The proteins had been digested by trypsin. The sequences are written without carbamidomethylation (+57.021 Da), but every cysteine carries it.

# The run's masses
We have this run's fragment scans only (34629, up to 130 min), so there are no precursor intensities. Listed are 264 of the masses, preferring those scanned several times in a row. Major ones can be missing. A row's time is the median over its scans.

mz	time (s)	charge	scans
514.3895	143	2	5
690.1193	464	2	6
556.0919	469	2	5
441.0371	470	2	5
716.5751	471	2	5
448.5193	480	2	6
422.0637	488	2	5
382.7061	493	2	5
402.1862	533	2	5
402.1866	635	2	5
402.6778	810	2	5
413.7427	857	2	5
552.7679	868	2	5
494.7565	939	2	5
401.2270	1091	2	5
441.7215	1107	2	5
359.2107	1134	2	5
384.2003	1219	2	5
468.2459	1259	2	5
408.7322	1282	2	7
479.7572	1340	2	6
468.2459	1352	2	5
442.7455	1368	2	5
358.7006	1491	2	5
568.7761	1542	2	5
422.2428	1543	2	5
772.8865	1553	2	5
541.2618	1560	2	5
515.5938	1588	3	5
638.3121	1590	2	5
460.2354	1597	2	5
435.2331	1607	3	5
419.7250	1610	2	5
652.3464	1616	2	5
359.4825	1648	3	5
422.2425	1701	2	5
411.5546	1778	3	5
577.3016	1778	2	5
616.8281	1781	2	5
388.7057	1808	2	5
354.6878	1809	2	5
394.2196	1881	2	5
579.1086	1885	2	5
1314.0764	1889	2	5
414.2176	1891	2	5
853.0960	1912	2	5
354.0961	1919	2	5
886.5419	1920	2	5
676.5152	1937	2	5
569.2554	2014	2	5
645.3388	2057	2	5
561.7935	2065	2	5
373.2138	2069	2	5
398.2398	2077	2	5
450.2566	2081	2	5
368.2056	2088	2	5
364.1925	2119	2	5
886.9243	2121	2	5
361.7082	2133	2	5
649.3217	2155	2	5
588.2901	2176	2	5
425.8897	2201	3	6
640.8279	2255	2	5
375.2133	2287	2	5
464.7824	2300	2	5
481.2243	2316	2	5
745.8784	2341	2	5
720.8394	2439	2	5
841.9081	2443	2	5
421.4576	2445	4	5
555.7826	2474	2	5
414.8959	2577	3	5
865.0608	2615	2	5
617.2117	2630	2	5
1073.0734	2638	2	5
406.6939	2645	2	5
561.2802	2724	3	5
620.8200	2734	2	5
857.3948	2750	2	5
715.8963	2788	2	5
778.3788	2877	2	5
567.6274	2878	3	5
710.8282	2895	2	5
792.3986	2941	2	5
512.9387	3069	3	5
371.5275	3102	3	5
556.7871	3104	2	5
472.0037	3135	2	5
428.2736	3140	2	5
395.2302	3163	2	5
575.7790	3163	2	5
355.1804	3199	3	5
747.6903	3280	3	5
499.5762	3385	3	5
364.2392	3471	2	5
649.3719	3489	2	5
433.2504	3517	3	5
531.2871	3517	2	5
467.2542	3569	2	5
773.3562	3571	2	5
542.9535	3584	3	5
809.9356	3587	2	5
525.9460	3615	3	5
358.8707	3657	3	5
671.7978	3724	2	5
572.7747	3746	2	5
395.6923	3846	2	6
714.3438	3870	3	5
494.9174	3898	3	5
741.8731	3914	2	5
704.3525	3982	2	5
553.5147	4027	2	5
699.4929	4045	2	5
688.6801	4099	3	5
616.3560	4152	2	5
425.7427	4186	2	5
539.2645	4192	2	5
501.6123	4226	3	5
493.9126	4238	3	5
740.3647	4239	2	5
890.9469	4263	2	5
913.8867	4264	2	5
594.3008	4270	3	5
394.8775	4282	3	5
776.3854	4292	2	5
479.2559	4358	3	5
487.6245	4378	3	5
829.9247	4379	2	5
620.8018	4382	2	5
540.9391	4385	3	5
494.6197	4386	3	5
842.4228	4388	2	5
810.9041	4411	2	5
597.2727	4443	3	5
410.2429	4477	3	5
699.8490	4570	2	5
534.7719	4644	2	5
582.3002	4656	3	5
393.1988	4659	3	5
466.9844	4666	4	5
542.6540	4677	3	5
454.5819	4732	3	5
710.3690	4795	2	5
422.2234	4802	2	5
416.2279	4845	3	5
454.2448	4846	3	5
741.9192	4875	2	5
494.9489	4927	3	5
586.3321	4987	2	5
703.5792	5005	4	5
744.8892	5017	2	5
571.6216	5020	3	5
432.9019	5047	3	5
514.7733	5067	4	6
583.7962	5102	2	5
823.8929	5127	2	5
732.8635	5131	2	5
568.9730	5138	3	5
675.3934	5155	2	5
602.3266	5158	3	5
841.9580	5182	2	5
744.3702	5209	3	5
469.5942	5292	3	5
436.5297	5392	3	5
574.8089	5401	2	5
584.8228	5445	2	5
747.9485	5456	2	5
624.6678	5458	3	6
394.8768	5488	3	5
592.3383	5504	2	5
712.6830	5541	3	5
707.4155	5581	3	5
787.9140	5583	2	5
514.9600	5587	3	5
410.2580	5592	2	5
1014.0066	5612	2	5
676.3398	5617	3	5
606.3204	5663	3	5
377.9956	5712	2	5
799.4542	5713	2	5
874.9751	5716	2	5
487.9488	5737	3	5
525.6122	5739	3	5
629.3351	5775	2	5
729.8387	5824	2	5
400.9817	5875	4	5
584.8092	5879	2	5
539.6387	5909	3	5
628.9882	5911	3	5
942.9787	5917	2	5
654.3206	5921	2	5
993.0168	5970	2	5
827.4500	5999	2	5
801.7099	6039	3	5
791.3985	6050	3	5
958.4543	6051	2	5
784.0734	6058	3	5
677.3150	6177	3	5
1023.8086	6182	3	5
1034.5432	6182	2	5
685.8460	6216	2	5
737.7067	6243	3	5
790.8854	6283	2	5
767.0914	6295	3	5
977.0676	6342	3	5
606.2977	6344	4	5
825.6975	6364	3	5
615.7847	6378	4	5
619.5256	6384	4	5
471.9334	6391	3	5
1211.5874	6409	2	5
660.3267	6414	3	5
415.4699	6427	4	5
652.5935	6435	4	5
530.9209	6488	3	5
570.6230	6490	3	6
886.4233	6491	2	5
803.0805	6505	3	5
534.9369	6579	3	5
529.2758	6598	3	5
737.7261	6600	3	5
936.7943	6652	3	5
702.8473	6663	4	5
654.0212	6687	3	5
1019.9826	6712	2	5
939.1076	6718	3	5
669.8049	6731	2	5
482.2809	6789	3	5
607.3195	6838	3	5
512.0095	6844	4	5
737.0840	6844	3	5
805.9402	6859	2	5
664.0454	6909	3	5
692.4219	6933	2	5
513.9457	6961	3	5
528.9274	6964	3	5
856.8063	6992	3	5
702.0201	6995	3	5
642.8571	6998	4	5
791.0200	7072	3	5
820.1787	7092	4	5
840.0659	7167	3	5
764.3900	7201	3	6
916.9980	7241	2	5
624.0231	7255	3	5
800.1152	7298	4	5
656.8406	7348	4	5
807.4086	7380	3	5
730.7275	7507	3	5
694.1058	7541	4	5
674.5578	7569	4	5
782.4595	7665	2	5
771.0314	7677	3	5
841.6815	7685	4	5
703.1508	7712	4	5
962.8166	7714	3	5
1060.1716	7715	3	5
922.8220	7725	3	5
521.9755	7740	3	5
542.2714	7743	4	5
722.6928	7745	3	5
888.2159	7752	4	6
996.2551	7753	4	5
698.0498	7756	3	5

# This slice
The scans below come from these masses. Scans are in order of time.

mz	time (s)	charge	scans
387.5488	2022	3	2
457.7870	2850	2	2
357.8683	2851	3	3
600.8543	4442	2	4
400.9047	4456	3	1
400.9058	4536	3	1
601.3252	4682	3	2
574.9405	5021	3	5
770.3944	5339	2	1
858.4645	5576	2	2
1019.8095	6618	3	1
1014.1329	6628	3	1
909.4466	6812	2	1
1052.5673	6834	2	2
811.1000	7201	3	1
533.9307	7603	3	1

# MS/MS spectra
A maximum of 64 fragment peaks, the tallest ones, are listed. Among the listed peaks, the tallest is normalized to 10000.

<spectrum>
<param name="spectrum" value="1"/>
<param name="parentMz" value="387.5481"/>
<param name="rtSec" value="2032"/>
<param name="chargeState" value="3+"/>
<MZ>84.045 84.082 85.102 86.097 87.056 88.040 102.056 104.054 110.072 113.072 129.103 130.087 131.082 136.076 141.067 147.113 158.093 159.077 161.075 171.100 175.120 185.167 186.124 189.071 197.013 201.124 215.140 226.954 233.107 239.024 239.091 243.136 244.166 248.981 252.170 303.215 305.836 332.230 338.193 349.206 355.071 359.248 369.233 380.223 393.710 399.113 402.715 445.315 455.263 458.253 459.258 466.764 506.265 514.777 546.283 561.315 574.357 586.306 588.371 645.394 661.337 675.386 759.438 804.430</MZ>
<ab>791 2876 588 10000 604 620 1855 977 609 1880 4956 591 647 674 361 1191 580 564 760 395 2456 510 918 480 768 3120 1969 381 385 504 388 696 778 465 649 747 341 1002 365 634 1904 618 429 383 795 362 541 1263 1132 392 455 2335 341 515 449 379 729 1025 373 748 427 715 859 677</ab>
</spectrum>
Plausible peptides:
1) DIKEGDTVKR	firm
Fragment assignments: immonium E-H2O (84.045), immonium K-NH3 (84.082), immonium L/I (86.097), a(1) (88.040), immonium E (102.056), y(1)-NH3 (158.093), y(1) (175.120), a(2) (201.124), y(4)^2 (252.170), y(2) (303.215), y(6)^2 (338.193), y(9)^3 (349.206), y(7)-H2O^2 (393.710), y(7)^2 (402.715), y(8)-NH3^2 (458.253), y(8)^2 (466.764), y(6) (675.386), y(7) (804.430)

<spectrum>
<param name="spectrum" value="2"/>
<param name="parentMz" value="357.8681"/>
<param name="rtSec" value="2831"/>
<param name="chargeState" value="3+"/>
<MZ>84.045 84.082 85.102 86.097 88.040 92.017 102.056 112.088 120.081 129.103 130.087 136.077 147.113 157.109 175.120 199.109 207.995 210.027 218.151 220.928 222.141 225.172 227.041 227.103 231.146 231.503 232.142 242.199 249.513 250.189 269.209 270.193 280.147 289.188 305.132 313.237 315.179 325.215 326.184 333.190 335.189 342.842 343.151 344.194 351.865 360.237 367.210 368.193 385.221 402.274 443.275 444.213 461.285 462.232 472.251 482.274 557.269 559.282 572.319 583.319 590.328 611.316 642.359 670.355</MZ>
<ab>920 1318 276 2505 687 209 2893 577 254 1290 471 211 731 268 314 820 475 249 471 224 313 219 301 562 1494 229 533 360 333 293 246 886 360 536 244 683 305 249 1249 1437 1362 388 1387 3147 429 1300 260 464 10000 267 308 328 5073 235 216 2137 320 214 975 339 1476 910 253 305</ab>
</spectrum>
Plausible peptides:
1) RIDPETGRK	firm
Fragment assignments: immonium E-H2O (84.045), immonium K-NH3 (84.082), immonium L/I (86.097), immonium D (88.040), immonium E (102.056), immonium R-NH3 (112.088), y(1)-H2O (129.103), y(1)-NH3 (130.087), y(1) (147.113), internal PE-CO (199.109), y(4)-H2O^2 (222.141), internal PE (227.103), y(4)^2 (231.146), a(2) (242.199), b(2) (270.193), internal TGR (315.179), y(6)-H2O^2 (335.189), y(6)^2 (344.194), precursor-H2O^3 (351.865), y(3) (360.237), b(3)-H2O (367.210), b(3)-NH3 (368.193), b(3) (385.221), y(4)-H2O (443.275), y(4) (461.285), b(4) (482.274), y(5)-H2O (572.319), a(5) (583.319), y(5) (590.328), b(5) (611.316), y(6)-NH3 (670.355)

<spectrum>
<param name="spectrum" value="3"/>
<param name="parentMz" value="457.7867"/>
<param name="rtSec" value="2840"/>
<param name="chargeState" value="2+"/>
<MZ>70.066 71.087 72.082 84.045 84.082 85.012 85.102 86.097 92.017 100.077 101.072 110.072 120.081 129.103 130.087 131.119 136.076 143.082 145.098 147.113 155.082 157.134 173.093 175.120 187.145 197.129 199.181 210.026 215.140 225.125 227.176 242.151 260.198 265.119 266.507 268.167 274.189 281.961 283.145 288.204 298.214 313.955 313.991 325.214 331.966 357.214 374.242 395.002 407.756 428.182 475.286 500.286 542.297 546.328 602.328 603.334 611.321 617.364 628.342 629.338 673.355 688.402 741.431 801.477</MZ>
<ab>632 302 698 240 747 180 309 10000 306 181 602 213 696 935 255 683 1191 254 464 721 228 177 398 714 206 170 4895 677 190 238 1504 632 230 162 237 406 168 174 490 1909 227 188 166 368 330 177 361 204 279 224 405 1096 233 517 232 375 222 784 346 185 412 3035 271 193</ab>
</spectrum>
Plausible peptides:
1) LIAAATNLK	firm
Fragment assignments: immonium K-NH3 (84.082), immonium L/I (86.097), y(1)-H2O (129.103), y(1)-NH3 (130.087), internal AA (143.082), internal AT-CO (145.098), y(1) (147.113), internal AT-H2O (155.082), internal AT (173.093), a(2) (199.181), b(2) (227.176), y(2) (260.198), b(3) (298.214), y(3)-NH3 (357.214), y(3) (374.242), y(4) (475.286), y(5) (546.328), y(6) (617.364), y(7) (688.402)

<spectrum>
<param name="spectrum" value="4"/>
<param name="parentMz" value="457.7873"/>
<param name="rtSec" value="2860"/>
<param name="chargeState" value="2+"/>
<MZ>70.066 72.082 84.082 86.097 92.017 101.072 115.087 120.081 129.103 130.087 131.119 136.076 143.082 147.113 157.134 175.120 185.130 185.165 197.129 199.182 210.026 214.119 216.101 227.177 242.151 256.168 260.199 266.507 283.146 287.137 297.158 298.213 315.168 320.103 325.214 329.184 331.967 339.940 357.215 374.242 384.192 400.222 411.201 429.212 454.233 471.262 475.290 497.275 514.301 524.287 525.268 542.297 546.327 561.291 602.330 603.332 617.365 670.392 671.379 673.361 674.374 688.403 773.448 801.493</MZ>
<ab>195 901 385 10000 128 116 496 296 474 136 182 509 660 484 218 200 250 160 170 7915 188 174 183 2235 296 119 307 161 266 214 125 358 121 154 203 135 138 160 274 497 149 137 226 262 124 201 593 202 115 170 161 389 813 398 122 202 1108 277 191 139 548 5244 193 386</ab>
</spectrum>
Same precursor as scan 3 and at about the same time. Shared peaks include scan 3's b(3), y(1), y(2), y(3), y(4), y(5), y(6) and y(7).
Plausible peptides:
1) LIAAATNLK	firm
Fragment assignments: immonium K-NH3 (84.082), immonium L/I (86.097), internal AA-CO (115.087), y(1)-H2O (129.103), y(1)-NH3 (130.087), internal AA (143.082), y(1) (147.113), internal IA-CO (157.134), internal IA (185.130), a(2) (199.182), internal AAA (214.119), internal TN (216.101), b(2) (227.177), internal IAA (256.168), y(2) (260.199), internal ATN (287.137), b(3) (298.213), internal AAAT (315.168), internal TNL (329.184), y(3)-NH3 (357.215), y(3) (374.242), internal ATNL (400.222), y(4) (475.290), y(5) (546.327), y(6) (617.365), y(7)-H2O (670.392), y(7)-NH3 (671.379), y(7) (688.403), y(8) (801.493)

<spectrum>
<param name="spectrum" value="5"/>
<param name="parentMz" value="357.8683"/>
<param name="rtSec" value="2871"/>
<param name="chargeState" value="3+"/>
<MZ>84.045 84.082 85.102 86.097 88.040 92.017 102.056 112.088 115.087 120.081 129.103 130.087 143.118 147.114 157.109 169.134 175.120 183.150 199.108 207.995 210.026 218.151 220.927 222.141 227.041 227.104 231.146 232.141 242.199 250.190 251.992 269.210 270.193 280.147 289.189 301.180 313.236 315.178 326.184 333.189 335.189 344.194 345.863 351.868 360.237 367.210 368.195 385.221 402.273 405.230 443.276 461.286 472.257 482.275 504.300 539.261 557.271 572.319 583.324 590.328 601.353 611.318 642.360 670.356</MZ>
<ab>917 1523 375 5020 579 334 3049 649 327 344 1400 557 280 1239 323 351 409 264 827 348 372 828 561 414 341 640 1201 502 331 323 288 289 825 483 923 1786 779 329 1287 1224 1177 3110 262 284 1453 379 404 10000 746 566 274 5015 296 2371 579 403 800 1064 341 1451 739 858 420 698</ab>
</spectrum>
Same precursor as scan 2. Recurring here: that scan's b(4), b(5), y(1), y(3), y(4), y(4)^2, y(5) and y(6)^2.
Plausible peptides:
1) RIDPETGRK	firm
Fragment assignments: immonium E-H2O (84.045), immonium K-NH3 (84.082), immonium L/I (86.097), immonium D (88.040), immonium E (102.056), immonium R-NH3 (112.088), y(1)-H2O (129.103), y(1)-NH3 (130.087), y(1) (147.114), internal PE-CO (199.108), y(4)-H2O^2 (222.141), internal PE (227.104), y(4)^2 (231.146), a(2) (242.199), b(2) (270.193), internal TGR (315.178), y(6)-H2O^2 (335.189), y(6)^2 (344.194), precursor-H2O^3 (351.868), y(3) (360.237), b(3)-H2O (367.210), b(3)-NH3 (368.195), b(3) (385.221), y(4)-H2O (443.276), y(4) (461.286), b(4) (482.275), y(5)-H2O (572.319), a(5) (583.324), y(5) (590.328), b(5) (611.318), y(6)-NH3 (670.356)

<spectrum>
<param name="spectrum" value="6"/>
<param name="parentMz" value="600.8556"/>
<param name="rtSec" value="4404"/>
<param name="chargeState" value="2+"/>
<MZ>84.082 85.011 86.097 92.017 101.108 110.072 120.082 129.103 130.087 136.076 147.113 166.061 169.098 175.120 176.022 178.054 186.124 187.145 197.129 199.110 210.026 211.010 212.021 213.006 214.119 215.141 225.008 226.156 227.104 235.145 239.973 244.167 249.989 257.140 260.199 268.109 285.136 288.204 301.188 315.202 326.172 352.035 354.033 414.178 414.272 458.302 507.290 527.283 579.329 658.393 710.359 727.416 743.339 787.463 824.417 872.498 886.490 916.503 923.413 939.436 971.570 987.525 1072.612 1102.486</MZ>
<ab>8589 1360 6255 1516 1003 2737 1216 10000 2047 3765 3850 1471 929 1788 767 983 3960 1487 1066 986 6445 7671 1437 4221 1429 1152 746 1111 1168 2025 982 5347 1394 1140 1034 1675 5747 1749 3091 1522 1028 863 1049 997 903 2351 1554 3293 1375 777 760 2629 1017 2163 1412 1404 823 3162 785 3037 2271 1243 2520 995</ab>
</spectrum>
Plausible peptides:
1) KTVDVLMVAPK	firm
Fragment assignments: immonium K-NH3 (84.082), immonium L/I (86.097), a(1) (101.108), y(1)-H2O (129.103), y(1)-NH3 (130.087), y(1) (147.113), y(2)-H2O (226.156), y(2) (244.167), y(3) (315.202), y(4) (414.272), y(6) (658.393), y(8) (872.498), y(9) (971.570), y(10) (1072.612)

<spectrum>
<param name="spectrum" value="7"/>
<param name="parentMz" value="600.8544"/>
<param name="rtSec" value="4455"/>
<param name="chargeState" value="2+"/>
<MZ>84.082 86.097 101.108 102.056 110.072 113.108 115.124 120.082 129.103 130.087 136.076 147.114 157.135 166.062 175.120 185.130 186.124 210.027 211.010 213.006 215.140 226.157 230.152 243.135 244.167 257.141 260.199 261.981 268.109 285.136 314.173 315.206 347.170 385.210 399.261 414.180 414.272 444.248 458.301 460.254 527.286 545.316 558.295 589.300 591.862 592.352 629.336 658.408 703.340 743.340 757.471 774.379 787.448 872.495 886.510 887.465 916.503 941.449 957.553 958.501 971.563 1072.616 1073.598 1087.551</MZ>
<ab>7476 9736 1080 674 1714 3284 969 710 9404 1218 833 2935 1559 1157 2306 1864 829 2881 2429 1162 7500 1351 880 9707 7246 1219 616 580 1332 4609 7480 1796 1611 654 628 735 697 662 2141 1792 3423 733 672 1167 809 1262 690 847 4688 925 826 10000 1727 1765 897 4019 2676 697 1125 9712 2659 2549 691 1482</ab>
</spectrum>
The same precursor as scan 6. Recurring here: scan 6's y(1), y(2), y(3), y(4), y(6), y(8), y(9) and y(10).
Plausible peptides:
1) KTVDVLMVAPK	firm
Fragment assignments: immonium K-NH3 (84.082), immonium L/I (86.097), a(1) (101.108), y(1)-H2O (129.103), y(1)-NH3 (130.087), y(1) (147.114), y(2)-H2O (226.157), b(2) (230.152), y(2) (244.167), y(3) (315.206), y(4) (414.272), b(4) (444.248), y(5) (545.316), precursor-H2O^2 (591.862), precursor-NH3^2 (592.352), y(6) (658.408), y(7) (757.471), b(7) (787.448), y(8) (872.495), b(8) (886.510), b(9) (957.553), y(9) (971.563), y(10) (1072.616)
Probable co-eluting peptide: LEALANELGDR (2+), giving y(1) (175.120), b(2) (243.135), b(3) (314.173), y(3) (347.170), y(4) (460.254), y(5) (589.300), y(6) (703.340), y(7) (774.379), y(8) (887.465), y(9) (958.501), y(10) (1087.551)

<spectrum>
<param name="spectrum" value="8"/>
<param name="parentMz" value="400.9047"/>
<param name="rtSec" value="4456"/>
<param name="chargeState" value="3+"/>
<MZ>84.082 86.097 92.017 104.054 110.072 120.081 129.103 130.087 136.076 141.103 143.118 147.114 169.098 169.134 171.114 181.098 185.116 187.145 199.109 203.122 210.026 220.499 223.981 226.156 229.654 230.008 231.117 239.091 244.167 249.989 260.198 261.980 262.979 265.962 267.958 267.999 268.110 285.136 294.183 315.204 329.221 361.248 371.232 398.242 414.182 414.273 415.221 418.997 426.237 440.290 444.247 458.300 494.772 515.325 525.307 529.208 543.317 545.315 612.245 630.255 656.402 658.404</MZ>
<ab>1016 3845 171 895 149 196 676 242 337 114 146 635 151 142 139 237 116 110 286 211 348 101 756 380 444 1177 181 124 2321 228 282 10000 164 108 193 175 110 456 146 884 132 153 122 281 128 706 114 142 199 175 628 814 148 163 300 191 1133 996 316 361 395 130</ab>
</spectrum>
Same neutral mass as scan 7, in a different charge state and at about the same time. Shared peaks include scan 7's b(4), y(1), y(2), y(3), y(4), y(5) and y(6).
Plausible peptides:
1) KTVDVLMVAPK	firm
Fragment assignments: immonium K-NH3 (84.082), immonium L/I (86.097), immonium M (104.054), y(1)-H2O (129.103), y(1)-NH3 (130.087), y(1) (147.114), y(2)-H2O (226.156), y(2) (244.167), y(3) (315.204), b(3) (329.221), y(4) (414.273), internal TVDV (415.221), b(4)-H2O (426.237), b(4) (444.247), a(5) (515.325), b(5)-H2O (525.307), b(5) (543.317), y(5) (545.315), b(6) (656.402), y(6) (658.404)

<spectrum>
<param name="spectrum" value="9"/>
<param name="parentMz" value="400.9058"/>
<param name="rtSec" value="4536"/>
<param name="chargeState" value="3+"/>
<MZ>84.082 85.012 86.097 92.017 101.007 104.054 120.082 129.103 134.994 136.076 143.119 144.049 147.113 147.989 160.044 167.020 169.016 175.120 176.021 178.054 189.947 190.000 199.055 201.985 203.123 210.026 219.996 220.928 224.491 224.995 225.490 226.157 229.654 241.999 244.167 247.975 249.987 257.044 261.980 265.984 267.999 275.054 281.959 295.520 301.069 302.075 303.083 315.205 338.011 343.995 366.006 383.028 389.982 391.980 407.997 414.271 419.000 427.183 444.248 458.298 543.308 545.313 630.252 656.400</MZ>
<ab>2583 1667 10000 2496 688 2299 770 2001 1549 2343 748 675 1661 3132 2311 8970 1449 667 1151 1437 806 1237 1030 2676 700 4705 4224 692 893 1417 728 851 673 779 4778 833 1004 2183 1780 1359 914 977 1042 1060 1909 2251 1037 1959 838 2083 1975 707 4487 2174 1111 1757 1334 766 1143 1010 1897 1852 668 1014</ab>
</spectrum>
The same neutral mass as scan 6, in a different charge state, but 2 min later. Recurring here: scan 6's y(1), y(2), y(3) and y(4).
Plausible peptides:
1) KTVDVLMVAPK	firm
Fragment assignments: immonium K-NH3 (84.082), immonium L/I (86.097), immonium M (104.054), y(1)-H2O (129.103), y(1) (147.113), y(2)-H2O (226.157), y(2) (244.167), y(3) (315.205), y(4) (414.271), b(4) (444.248), y(5) (545.313), b(6) (656.400)

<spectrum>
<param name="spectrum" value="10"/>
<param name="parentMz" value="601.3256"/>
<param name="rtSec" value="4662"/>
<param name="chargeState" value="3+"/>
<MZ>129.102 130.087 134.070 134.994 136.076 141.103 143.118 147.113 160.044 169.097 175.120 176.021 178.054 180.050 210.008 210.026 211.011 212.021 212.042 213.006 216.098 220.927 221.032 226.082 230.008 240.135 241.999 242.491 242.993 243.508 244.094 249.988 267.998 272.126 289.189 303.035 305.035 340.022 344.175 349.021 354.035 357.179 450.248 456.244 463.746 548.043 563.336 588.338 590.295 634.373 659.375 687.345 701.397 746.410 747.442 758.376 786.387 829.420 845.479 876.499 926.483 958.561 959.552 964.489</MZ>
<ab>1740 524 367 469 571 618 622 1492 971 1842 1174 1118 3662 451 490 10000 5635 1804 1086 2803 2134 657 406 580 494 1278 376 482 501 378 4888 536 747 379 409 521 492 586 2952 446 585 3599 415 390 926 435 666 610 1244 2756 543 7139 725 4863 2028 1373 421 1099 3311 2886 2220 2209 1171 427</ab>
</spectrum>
Plausible peptides:
1) AGLHALAIEPAAPGEQTR	firm
Fragment assignments: y(1) (175.120), internal PAA (240.135), y(6)^2 (344.175), b(5) (450.248), y(9)^2 (463.746), b(6) (563.336), y(5) (590.295), b(7) (634.373), y(6) (687.345), b(8) (747.442), y(7) (758.376), y(8) (829.420), b(9) (876.499), y(9) (926.483)
Probable co-eluting peptide: NELVSAVAEAAK (2+), giving y(1) (147.113), b(2) (244.094), y(3) (289.189), b(3) (357.179), y(6) (588.338), y(7) (659.375), y(8) (746.410), y(9) (845.479), y(10) (958.561)

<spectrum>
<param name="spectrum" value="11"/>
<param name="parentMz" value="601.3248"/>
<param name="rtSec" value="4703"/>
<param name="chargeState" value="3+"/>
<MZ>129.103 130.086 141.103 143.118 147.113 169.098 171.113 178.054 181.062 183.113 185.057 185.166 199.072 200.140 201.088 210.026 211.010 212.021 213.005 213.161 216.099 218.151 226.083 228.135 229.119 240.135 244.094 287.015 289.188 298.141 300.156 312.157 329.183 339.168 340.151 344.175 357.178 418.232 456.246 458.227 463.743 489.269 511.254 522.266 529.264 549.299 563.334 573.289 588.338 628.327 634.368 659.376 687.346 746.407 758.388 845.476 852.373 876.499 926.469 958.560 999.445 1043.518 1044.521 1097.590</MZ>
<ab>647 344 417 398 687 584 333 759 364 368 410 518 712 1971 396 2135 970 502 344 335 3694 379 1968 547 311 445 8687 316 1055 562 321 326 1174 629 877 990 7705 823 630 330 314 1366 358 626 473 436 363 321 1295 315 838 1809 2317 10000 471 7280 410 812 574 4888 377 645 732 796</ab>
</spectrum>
Same precursor as scan 10. Recurring here: scan 10's b(6), b(7), b(9), y(6), y(6)^2, y(7), y(9) and y(9)^2.
Plausible peptides:
1) AGLHALAIEPAAPGEQTR	good
Fragment assignments: y(6)^2 (344.175), y(9)^2 (463.743), b(12)-H2O^2 (549.299), b(6) (563.334), b(7) (634.368), y(6) (687.346), y(7) (758.388), b(9) (876.499), y(9) (926.469)
Probable co-eluting peptide: NELVSAVAEAAK (2+), giving y(1) (147.113), y(2) (218.151), b(2) (244.094), y(3) (289.188), b(3) (357.178), y(4) (418.232), b(4) (456.246), y(5) (489.269), y(6) (588.338), y(7) (659.376), y(8) (746.407), y(9) (845.476), y(10) (958.560)

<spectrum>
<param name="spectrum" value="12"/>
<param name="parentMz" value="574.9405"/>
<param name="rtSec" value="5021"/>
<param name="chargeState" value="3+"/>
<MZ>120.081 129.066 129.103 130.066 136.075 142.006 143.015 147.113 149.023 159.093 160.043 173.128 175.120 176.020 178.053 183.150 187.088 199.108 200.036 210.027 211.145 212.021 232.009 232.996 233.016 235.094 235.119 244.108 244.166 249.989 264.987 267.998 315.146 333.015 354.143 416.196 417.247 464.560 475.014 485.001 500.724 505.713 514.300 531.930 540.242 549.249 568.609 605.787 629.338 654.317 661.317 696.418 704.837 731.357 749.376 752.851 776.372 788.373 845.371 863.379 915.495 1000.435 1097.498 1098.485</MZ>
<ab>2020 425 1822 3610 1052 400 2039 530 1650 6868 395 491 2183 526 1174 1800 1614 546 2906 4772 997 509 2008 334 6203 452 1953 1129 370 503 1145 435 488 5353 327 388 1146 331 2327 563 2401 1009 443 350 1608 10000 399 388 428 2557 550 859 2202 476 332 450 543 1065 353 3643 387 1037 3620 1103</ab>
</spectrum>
Plausible peptides:
1) AGWTPLPHSDEDLER	firm
Fragment assignments: b(2) (129.066), immonium W (159.093), y(1) (175.120), b(3) (315.146), b(4) (416.196), y(3) (417.247), y(8)^2 (500.724), y(9)-H2O^2 (540.242), y(9)^2 (549.249), y(10)^2 (605.787), y(11)^2 (654.317), y(5) (661.317), y(12)^2 (704.837), y(7)-H2O (845.371), y(7) (863.379), y(8) (1000.435), y(9) (1097.498)

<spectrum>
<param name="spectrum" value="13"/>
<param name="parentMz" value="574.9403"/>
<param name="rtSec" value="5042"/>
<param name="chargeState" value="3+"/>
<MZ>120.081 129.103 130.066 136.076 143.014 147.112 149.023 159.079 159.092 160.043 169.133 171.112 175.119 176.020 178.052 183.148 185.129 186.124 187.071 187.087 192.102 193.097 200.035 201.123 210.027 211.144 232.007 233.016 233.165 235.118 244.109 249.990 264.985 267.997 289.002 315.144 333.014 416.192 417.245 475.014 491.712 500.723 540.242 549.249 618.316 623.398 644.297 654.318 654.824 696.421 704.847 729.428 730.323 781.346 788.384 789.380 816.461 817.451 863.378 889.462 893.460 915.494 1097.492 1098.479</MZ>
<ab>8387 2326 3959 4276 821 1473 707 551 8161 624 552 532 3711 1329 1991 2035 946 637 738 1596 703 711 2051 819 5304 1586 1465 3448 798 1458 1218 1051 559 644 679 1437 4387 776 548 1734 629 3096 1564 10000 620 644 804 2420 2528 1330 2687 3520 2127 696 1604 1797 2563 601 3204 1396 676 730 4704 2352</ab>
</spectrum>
The same precursor as scan 12 and at about the same time. The peaks in common include scan 12's y(1), y(3), y(7), y(8)^2, y(9), y(9)^2, y(11)^2 and y(12)^2.
Plausible peptides:
1) AGWTPLPHSDEDLER	firm
Fragment assignments: immonium W (159.092), y(1) (175.119), b(3) (315.144), b(4) (416.192), y(3) (417.245), y(8)-H2O^2 (491.712), y(8)^2 (500.723), y(9)-H2O^2 (540.242), y(9)^2 (549.249), y(5)-NH3 (644.297), y(11)^2 (654.318), y(11)^2 13C (654.824), y(12)^2 (704.847), y(13)-NH3^2 (789.380), y(7) (863.378), y(9) (1097.492)

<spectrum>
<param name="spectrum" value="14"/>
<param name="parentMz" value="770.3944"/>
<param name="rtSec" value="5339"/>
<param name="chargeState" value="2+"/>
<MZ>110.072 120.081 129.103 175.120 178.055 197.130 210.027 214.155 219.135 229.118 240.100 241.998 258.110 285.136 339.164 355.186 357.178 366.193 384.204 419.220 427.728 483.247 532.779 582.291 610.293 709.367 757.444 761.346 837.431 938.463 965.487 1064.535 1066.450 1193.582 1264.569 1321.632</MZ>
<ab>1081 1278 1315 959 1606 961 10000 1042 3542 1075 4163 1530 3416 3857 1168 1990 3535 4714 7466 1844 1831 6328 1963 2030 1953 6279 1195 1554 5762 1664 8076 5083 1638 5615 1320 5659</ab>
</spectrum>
Plausible peptides:
1) HFVPEVQQVEQIS	firm
Fragment assignments: immonium H (110.072), immonium F (120.081), internal VP (197.130), y(2) (219.135), internal EV (229.118), internal EQ-H2O (240.100), internal EQ (258.110), b(2) (285.136), internal EVQ-H2O (339.164), b(6)^2 (355.186), internal EVQ (357.178), b(3)-H2O (366.193), b(3) (384.204), b(7)^2 (419.220), b(8)^2 (483.247), b(9)^2 (532.779), internal PEVQQ (582.291), b(5) (610.293), b(6) (709.367), b(7) (837.431), b(8) (965.487), b(9) (1064.535), b(10) (1193.582), b(11) (1321.632)

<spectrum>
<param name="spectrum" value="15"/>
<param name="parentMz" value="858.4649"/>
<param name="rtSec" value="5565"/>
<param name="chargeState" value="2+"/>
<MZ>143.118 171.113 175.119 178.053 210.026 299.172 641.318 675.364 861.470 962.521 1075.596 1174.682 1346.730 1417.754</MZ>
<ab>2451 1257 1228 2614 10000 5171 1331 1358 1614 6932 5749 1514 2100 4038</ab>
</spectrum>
Plausible peptides:
1) GIQAGDVITSVNSVEVK	firm
Fragment assignments: a(2) (143.118), b(2) (171.113), b(3) (299.172), b(7) (641.318), y(6) (675.364), y(8) (861.470), y(9) (962.521), y(10) (1075.596), y(11) (1174.682), y(13) (1346.730), y(14) (1417.754)

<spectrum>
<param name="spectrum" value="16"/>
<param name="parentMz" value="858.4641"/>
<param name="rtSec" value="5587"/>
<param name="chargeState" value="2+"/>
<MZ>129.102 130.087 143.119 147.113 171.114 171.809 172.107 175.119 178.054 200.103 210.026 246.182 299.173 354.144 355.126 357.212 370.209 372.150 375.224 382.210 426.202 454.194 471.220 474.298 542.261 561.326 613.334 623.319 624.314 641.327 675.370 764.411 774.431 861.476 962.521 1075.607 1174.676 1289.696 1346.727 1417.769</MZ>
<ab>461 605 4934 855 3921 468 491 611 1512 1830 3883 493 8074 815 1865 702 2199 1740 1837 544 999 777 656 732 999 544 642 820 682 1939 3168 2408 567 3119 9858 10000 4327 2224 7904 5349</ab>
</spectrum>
The same precursor as scan 15 and at about the same time. Shared peaks include that scan's b(7), y(6), y(8), y(9), y(10), y(11), y(13) and y(14).
Plausible peptides:
1) GIQAGDVITSVNSVEVK	firm
Fragment assignments: y(1)-H2O (129.102), y(1)-NH3 (130.087), a(2) (143.119), y(1) (147.113), b(2) (171.114), internal QA-CO (172.107), internal QA (200.103), y(2) (246.182), b(3) (299.173), y(3)-H2O (357.212), b(4) (370.209), internal QAGD (372.150), y(3) (375.224), y(4) (474.298), b(6) (542.261), y(5) (561.326), a(7) (613.334), b(7)-H2O (623.319), b(7) (641.327), y(6) (675.370), y(15)-H2O^2 (764.411), y(7) (774.431), y(8) (861.476), y(9) (962.521), y(10) (1075.607), y(11) (1174.676), y(12) (1289.696), y(13) (1346.727), y(14) (1417.769)

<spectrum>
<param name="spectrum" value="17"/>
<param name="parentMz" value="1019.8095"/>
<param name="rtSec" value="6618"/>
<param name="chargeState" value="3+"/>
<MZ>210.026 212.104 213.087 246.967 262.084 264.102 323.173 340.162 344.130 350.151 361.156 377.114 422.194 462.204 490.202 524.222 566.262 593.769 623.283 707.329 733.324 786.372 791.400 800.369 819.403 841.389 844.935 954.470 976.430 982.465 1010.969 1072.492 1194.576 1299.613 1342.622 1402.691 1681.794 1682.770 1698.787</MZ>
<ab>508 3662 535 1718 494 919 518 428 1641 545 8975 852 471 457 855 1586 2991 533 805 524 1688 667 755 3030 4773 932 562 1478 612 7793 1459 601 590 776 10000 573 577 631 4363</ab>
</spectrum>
Plausible peptides:
1) TCDIKDPNQNINWVPPQGGEGP(+15.99)VYPNM selected as M+1	speculative
2) TCDIKDPNQNINWVP(+15.99)PQGGEGPVYPNM selected as M+1	speculative
3) TCDIKDPNQNINWVPP(+15.99)QGGEGPVYPNM selected as M+1	speculative
The peaks do not settle the modification site.
Fragment assignments under the best match: internal PN (212.104), internal DP (213.087), b(2) (262.084), y(2) (264.102), internal PPQ (323.173), internal PNQ (340.162), y(3)-NH3 (344.130), y(3) (361.156), b(3) (377.114), a(4) (462.204), b(4) (490.202), y(4) (524.222), internal PPQGGE (566.262), b(10)^2 (593.769), y(5) (623.283), b(12)^2 (707.329), b(6) (733.324), b(13)^2 (800.369), b(14)-NH3^2 (841.389), b(17)^2 (1010.969), b(9) (1072.492), b(11) (1299.613), b(14)-NH3 (1681.794), b(14) (1698.787)

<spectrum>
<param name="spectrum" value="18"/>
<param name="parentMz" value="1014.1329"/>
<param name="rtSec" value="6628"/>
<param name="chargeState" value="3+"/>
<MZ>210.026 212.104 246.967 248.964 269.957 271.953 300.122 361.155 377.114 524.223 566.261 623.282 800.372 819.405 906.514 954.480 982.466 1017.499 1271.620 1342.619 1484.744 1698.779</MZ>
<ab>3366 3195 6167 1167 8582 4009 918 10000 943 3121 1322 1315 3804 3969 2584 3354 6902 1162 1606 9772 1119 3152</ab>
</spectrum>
Plausible peptides:
1) TCDIKDPNQNINWVPPQGGEGPVYPNM	tentative
Fragment assignments: y(3) (361.155), b(3) (377.114), y(4) (524.223), internal PPQGGE (566.261), y(5) (623.282), b(13)^2 (800.372), y(13) (1342.619), b(14) (1698.779)

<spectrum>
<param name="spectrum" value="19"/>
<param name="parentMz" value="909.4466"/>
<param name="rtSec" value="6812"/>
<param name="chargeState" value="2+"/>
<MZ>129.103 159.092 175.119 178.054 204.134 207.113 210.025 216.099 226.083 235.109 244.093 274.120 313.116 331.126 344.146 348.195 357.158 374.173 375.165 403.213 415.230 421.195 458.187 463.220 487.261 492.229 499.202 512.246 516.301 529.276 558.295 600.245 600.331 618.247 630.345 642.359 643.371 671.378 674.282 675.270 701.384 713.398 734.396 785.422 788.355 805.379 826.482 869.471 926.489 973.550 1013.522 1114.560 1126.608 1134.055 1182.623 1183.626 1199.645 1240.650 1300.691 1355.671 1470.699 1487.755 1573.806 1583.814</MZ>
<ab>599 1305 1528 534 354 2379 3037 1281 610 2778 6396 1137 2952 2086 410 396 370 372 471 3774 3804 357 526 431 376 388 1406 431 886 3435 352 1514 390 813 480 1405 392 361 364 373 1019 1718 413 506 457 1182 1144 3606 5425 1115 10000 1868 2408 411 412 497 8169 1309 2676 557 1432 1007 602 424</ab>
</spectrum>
Plausible peptides:
1) SFLDDNLSGPAANLPMR	firm
Fragment assignments: y(1) (175.119), a(2) (207.113), b(2) (235.109), internal LDD (344.146), b(3) (348.195), y(3) (403.213), internal LDDN (458.187), b(4) (463.220), y(4) (516.301), y(5) (630.345), b(6)-H2O (674.282), b(6)-NH3 (675.270), y(6) (701.384), b(7)-NH3 (788.355), b(7) (805.379), y(8) (869.471), y(9) (926.489), y(10) (1013.522), y(11) (1126.608), y(12) (1240.650), y(13) (1355.671), y(14) (1470.699), y(15) (1583.814)
Probable co-eluting peptide: NESWTPEFLALNPNGK (2+), giving y(2) (204.134), b(2) (244.093), b(3) (331.126), y(4) (415.230), y(5) (529.276), y(6) (642.359), y(7) (713.398), y(8) (826.482), y(9) (973.550), y(11) (1199.645), y(12) (1300.691), y(14) (1573.806)

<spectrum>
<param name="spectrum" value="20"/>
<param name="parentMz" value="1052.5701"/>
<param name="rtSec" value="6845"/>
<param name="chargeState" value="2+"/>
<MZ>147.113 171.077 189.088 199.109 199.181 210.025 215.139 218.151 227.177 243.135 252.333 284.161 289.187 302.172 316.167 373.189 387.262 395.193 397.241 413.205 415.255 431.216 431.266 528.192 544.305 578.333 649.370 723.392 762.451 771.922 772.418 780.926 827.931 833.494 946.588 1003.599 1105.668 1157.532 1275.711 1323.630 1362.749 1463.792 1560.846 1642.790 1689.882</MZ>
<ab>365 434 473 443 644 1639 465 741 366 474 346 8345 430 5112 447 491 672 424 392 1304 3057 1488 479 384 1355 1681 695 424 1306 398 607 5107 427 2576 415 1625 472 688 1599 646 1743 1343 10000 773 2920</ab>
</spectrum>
Plausible peptides:
1) STLIEPTSGNTGIALAFAAAAK	firm
Fragment assignments: y(1) (147.113), b(2)-H2O (171.077), b(2) (189.088), internal PT (199.109), internal LI-CO (199.181), internal TL (215.139), y(2) (218.151), internal LI (227.177), internal IE (243.135), b(3)-H2O (284.161), y(3) (289.187), b(3) (302.172), a(4) (387.262), b(4)-H2O (397.241), b(4) (415.255), y(5) (431.266), b(5) (544.305), y(6) (578.333), y(7) (649.370), y(16)-H2O^2 (723.392), y(8) (762.451), y(17)-H2O^2 (771.922), y(17)-NH3^2 (772.418), y(17)^2 (780.926), y(9) (833.494), y(10) (946.588), y(11) (1003.599), y(14) (1275.711), y(15) (1362.749), y(16) (1463.792), y(17) (1560.846), y(18) (1689.882)

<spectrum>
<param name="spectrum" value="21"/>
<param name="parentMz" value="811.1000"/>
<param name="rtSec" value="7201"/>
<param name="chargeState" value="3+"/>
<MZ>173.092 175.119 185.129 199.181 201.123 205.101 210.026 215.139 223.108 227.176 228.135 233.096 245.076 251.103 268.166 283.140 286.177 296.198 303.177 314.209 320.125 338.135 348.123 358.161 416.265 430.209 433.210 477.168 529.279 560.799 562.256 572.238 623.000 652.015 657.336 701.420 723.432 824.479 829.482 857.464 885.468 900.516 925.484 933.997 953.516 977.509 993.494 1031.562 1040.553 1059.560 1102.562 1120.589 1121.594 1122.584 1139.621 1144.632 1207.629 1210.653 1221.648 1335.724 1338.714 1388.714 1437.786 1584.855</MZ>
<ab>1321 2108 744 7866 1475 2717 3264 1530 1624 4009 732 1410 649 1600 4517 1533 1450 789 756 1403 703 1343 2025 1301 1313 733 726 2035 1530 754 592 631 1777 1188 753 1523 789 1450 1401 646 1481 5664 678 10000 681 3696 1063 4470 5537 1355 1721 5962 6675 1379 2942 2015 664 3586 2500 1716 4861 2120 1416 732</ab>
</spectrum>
Plausible peptides:
1) LISYSPGGAFVQAVSETGHIIQR selected as M+1	firm
Fragment assignments: y(1) (175.119), a(2) (199.181), internal IS (201.123), internal SY-CO (223.108), b(2) (227.176), internal VQ (228.135), internal SY (251.103), internal PGGA (283.140), b(3)-H2O (296.198), y(2) (303.177), b(3) (314.209), internal SYS-H2O (320.125), internal SYS (338.135), y(3) (416.265), internal PGGAF (430.209), internal PGGAFV (529.279), y(6) (723.432), y(7) (824.479), y(17)^2 (885.468), y(18)-NH3^2 (925.484), y(18)^2 (933.997), y(8) (953.516), y(19)^2 (977.509), b(10) (993.494), y(9) (1040.553), y(21)^2 (1102.562), y(10)-H2O (1121.594), y(10)-NH3 (1122.584), y(10) (1139.621), y(11) (1210.653), y(12) (1338.714), y(13) (1437.786), y(14) (1584.855)

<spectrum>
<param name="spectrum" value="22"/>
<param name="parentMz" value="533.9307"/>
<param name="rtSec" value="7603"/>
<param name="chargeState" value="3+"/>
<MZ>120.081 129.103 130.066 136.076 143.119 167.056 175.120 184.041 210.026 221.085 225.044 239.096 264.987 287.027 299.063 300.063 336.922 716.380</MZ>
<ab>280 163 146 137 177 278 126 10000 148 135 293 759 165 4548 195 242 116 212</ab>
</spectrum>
Plausible peptides: unidentified

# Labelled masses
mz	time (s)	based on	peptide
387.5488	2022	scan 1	DIKEGDTVKR
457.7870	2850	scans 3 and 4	LIAAATNLK
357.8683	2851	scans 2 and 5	RIDPETGRK
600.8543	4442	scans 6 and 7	KTVDVLMVAPK
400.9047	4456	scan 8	KTVDVLMVAPK
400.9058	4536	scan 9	KTVDVLMVAPK
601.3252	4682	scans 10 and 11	AGLHALAIEPAAPGEQTR
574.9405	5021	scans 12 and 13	AGWTPLPHSDEDLER
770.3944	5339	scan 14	HFVPEVQQVEQIS
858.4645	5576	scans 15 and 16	GIQAGDVITSVNSVEVK
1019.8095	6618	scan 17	TCDIKDPNQNINWVPPQGGEGP(+15.99)VYPNM selected as M+1 (site uncertain)
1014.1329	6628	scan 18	TCDIKDPNQNINWVPPQGGEGPVYPNM (uncertain)
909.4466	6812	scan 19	SFLDDNLSGPAANLPMR
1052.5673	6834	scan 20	STLIEPTSGNTGIALAFAAAAK
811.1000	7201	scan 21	LISYSPGGAFVQAVSETGHIIQR selected as M+1
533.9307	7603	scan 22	no label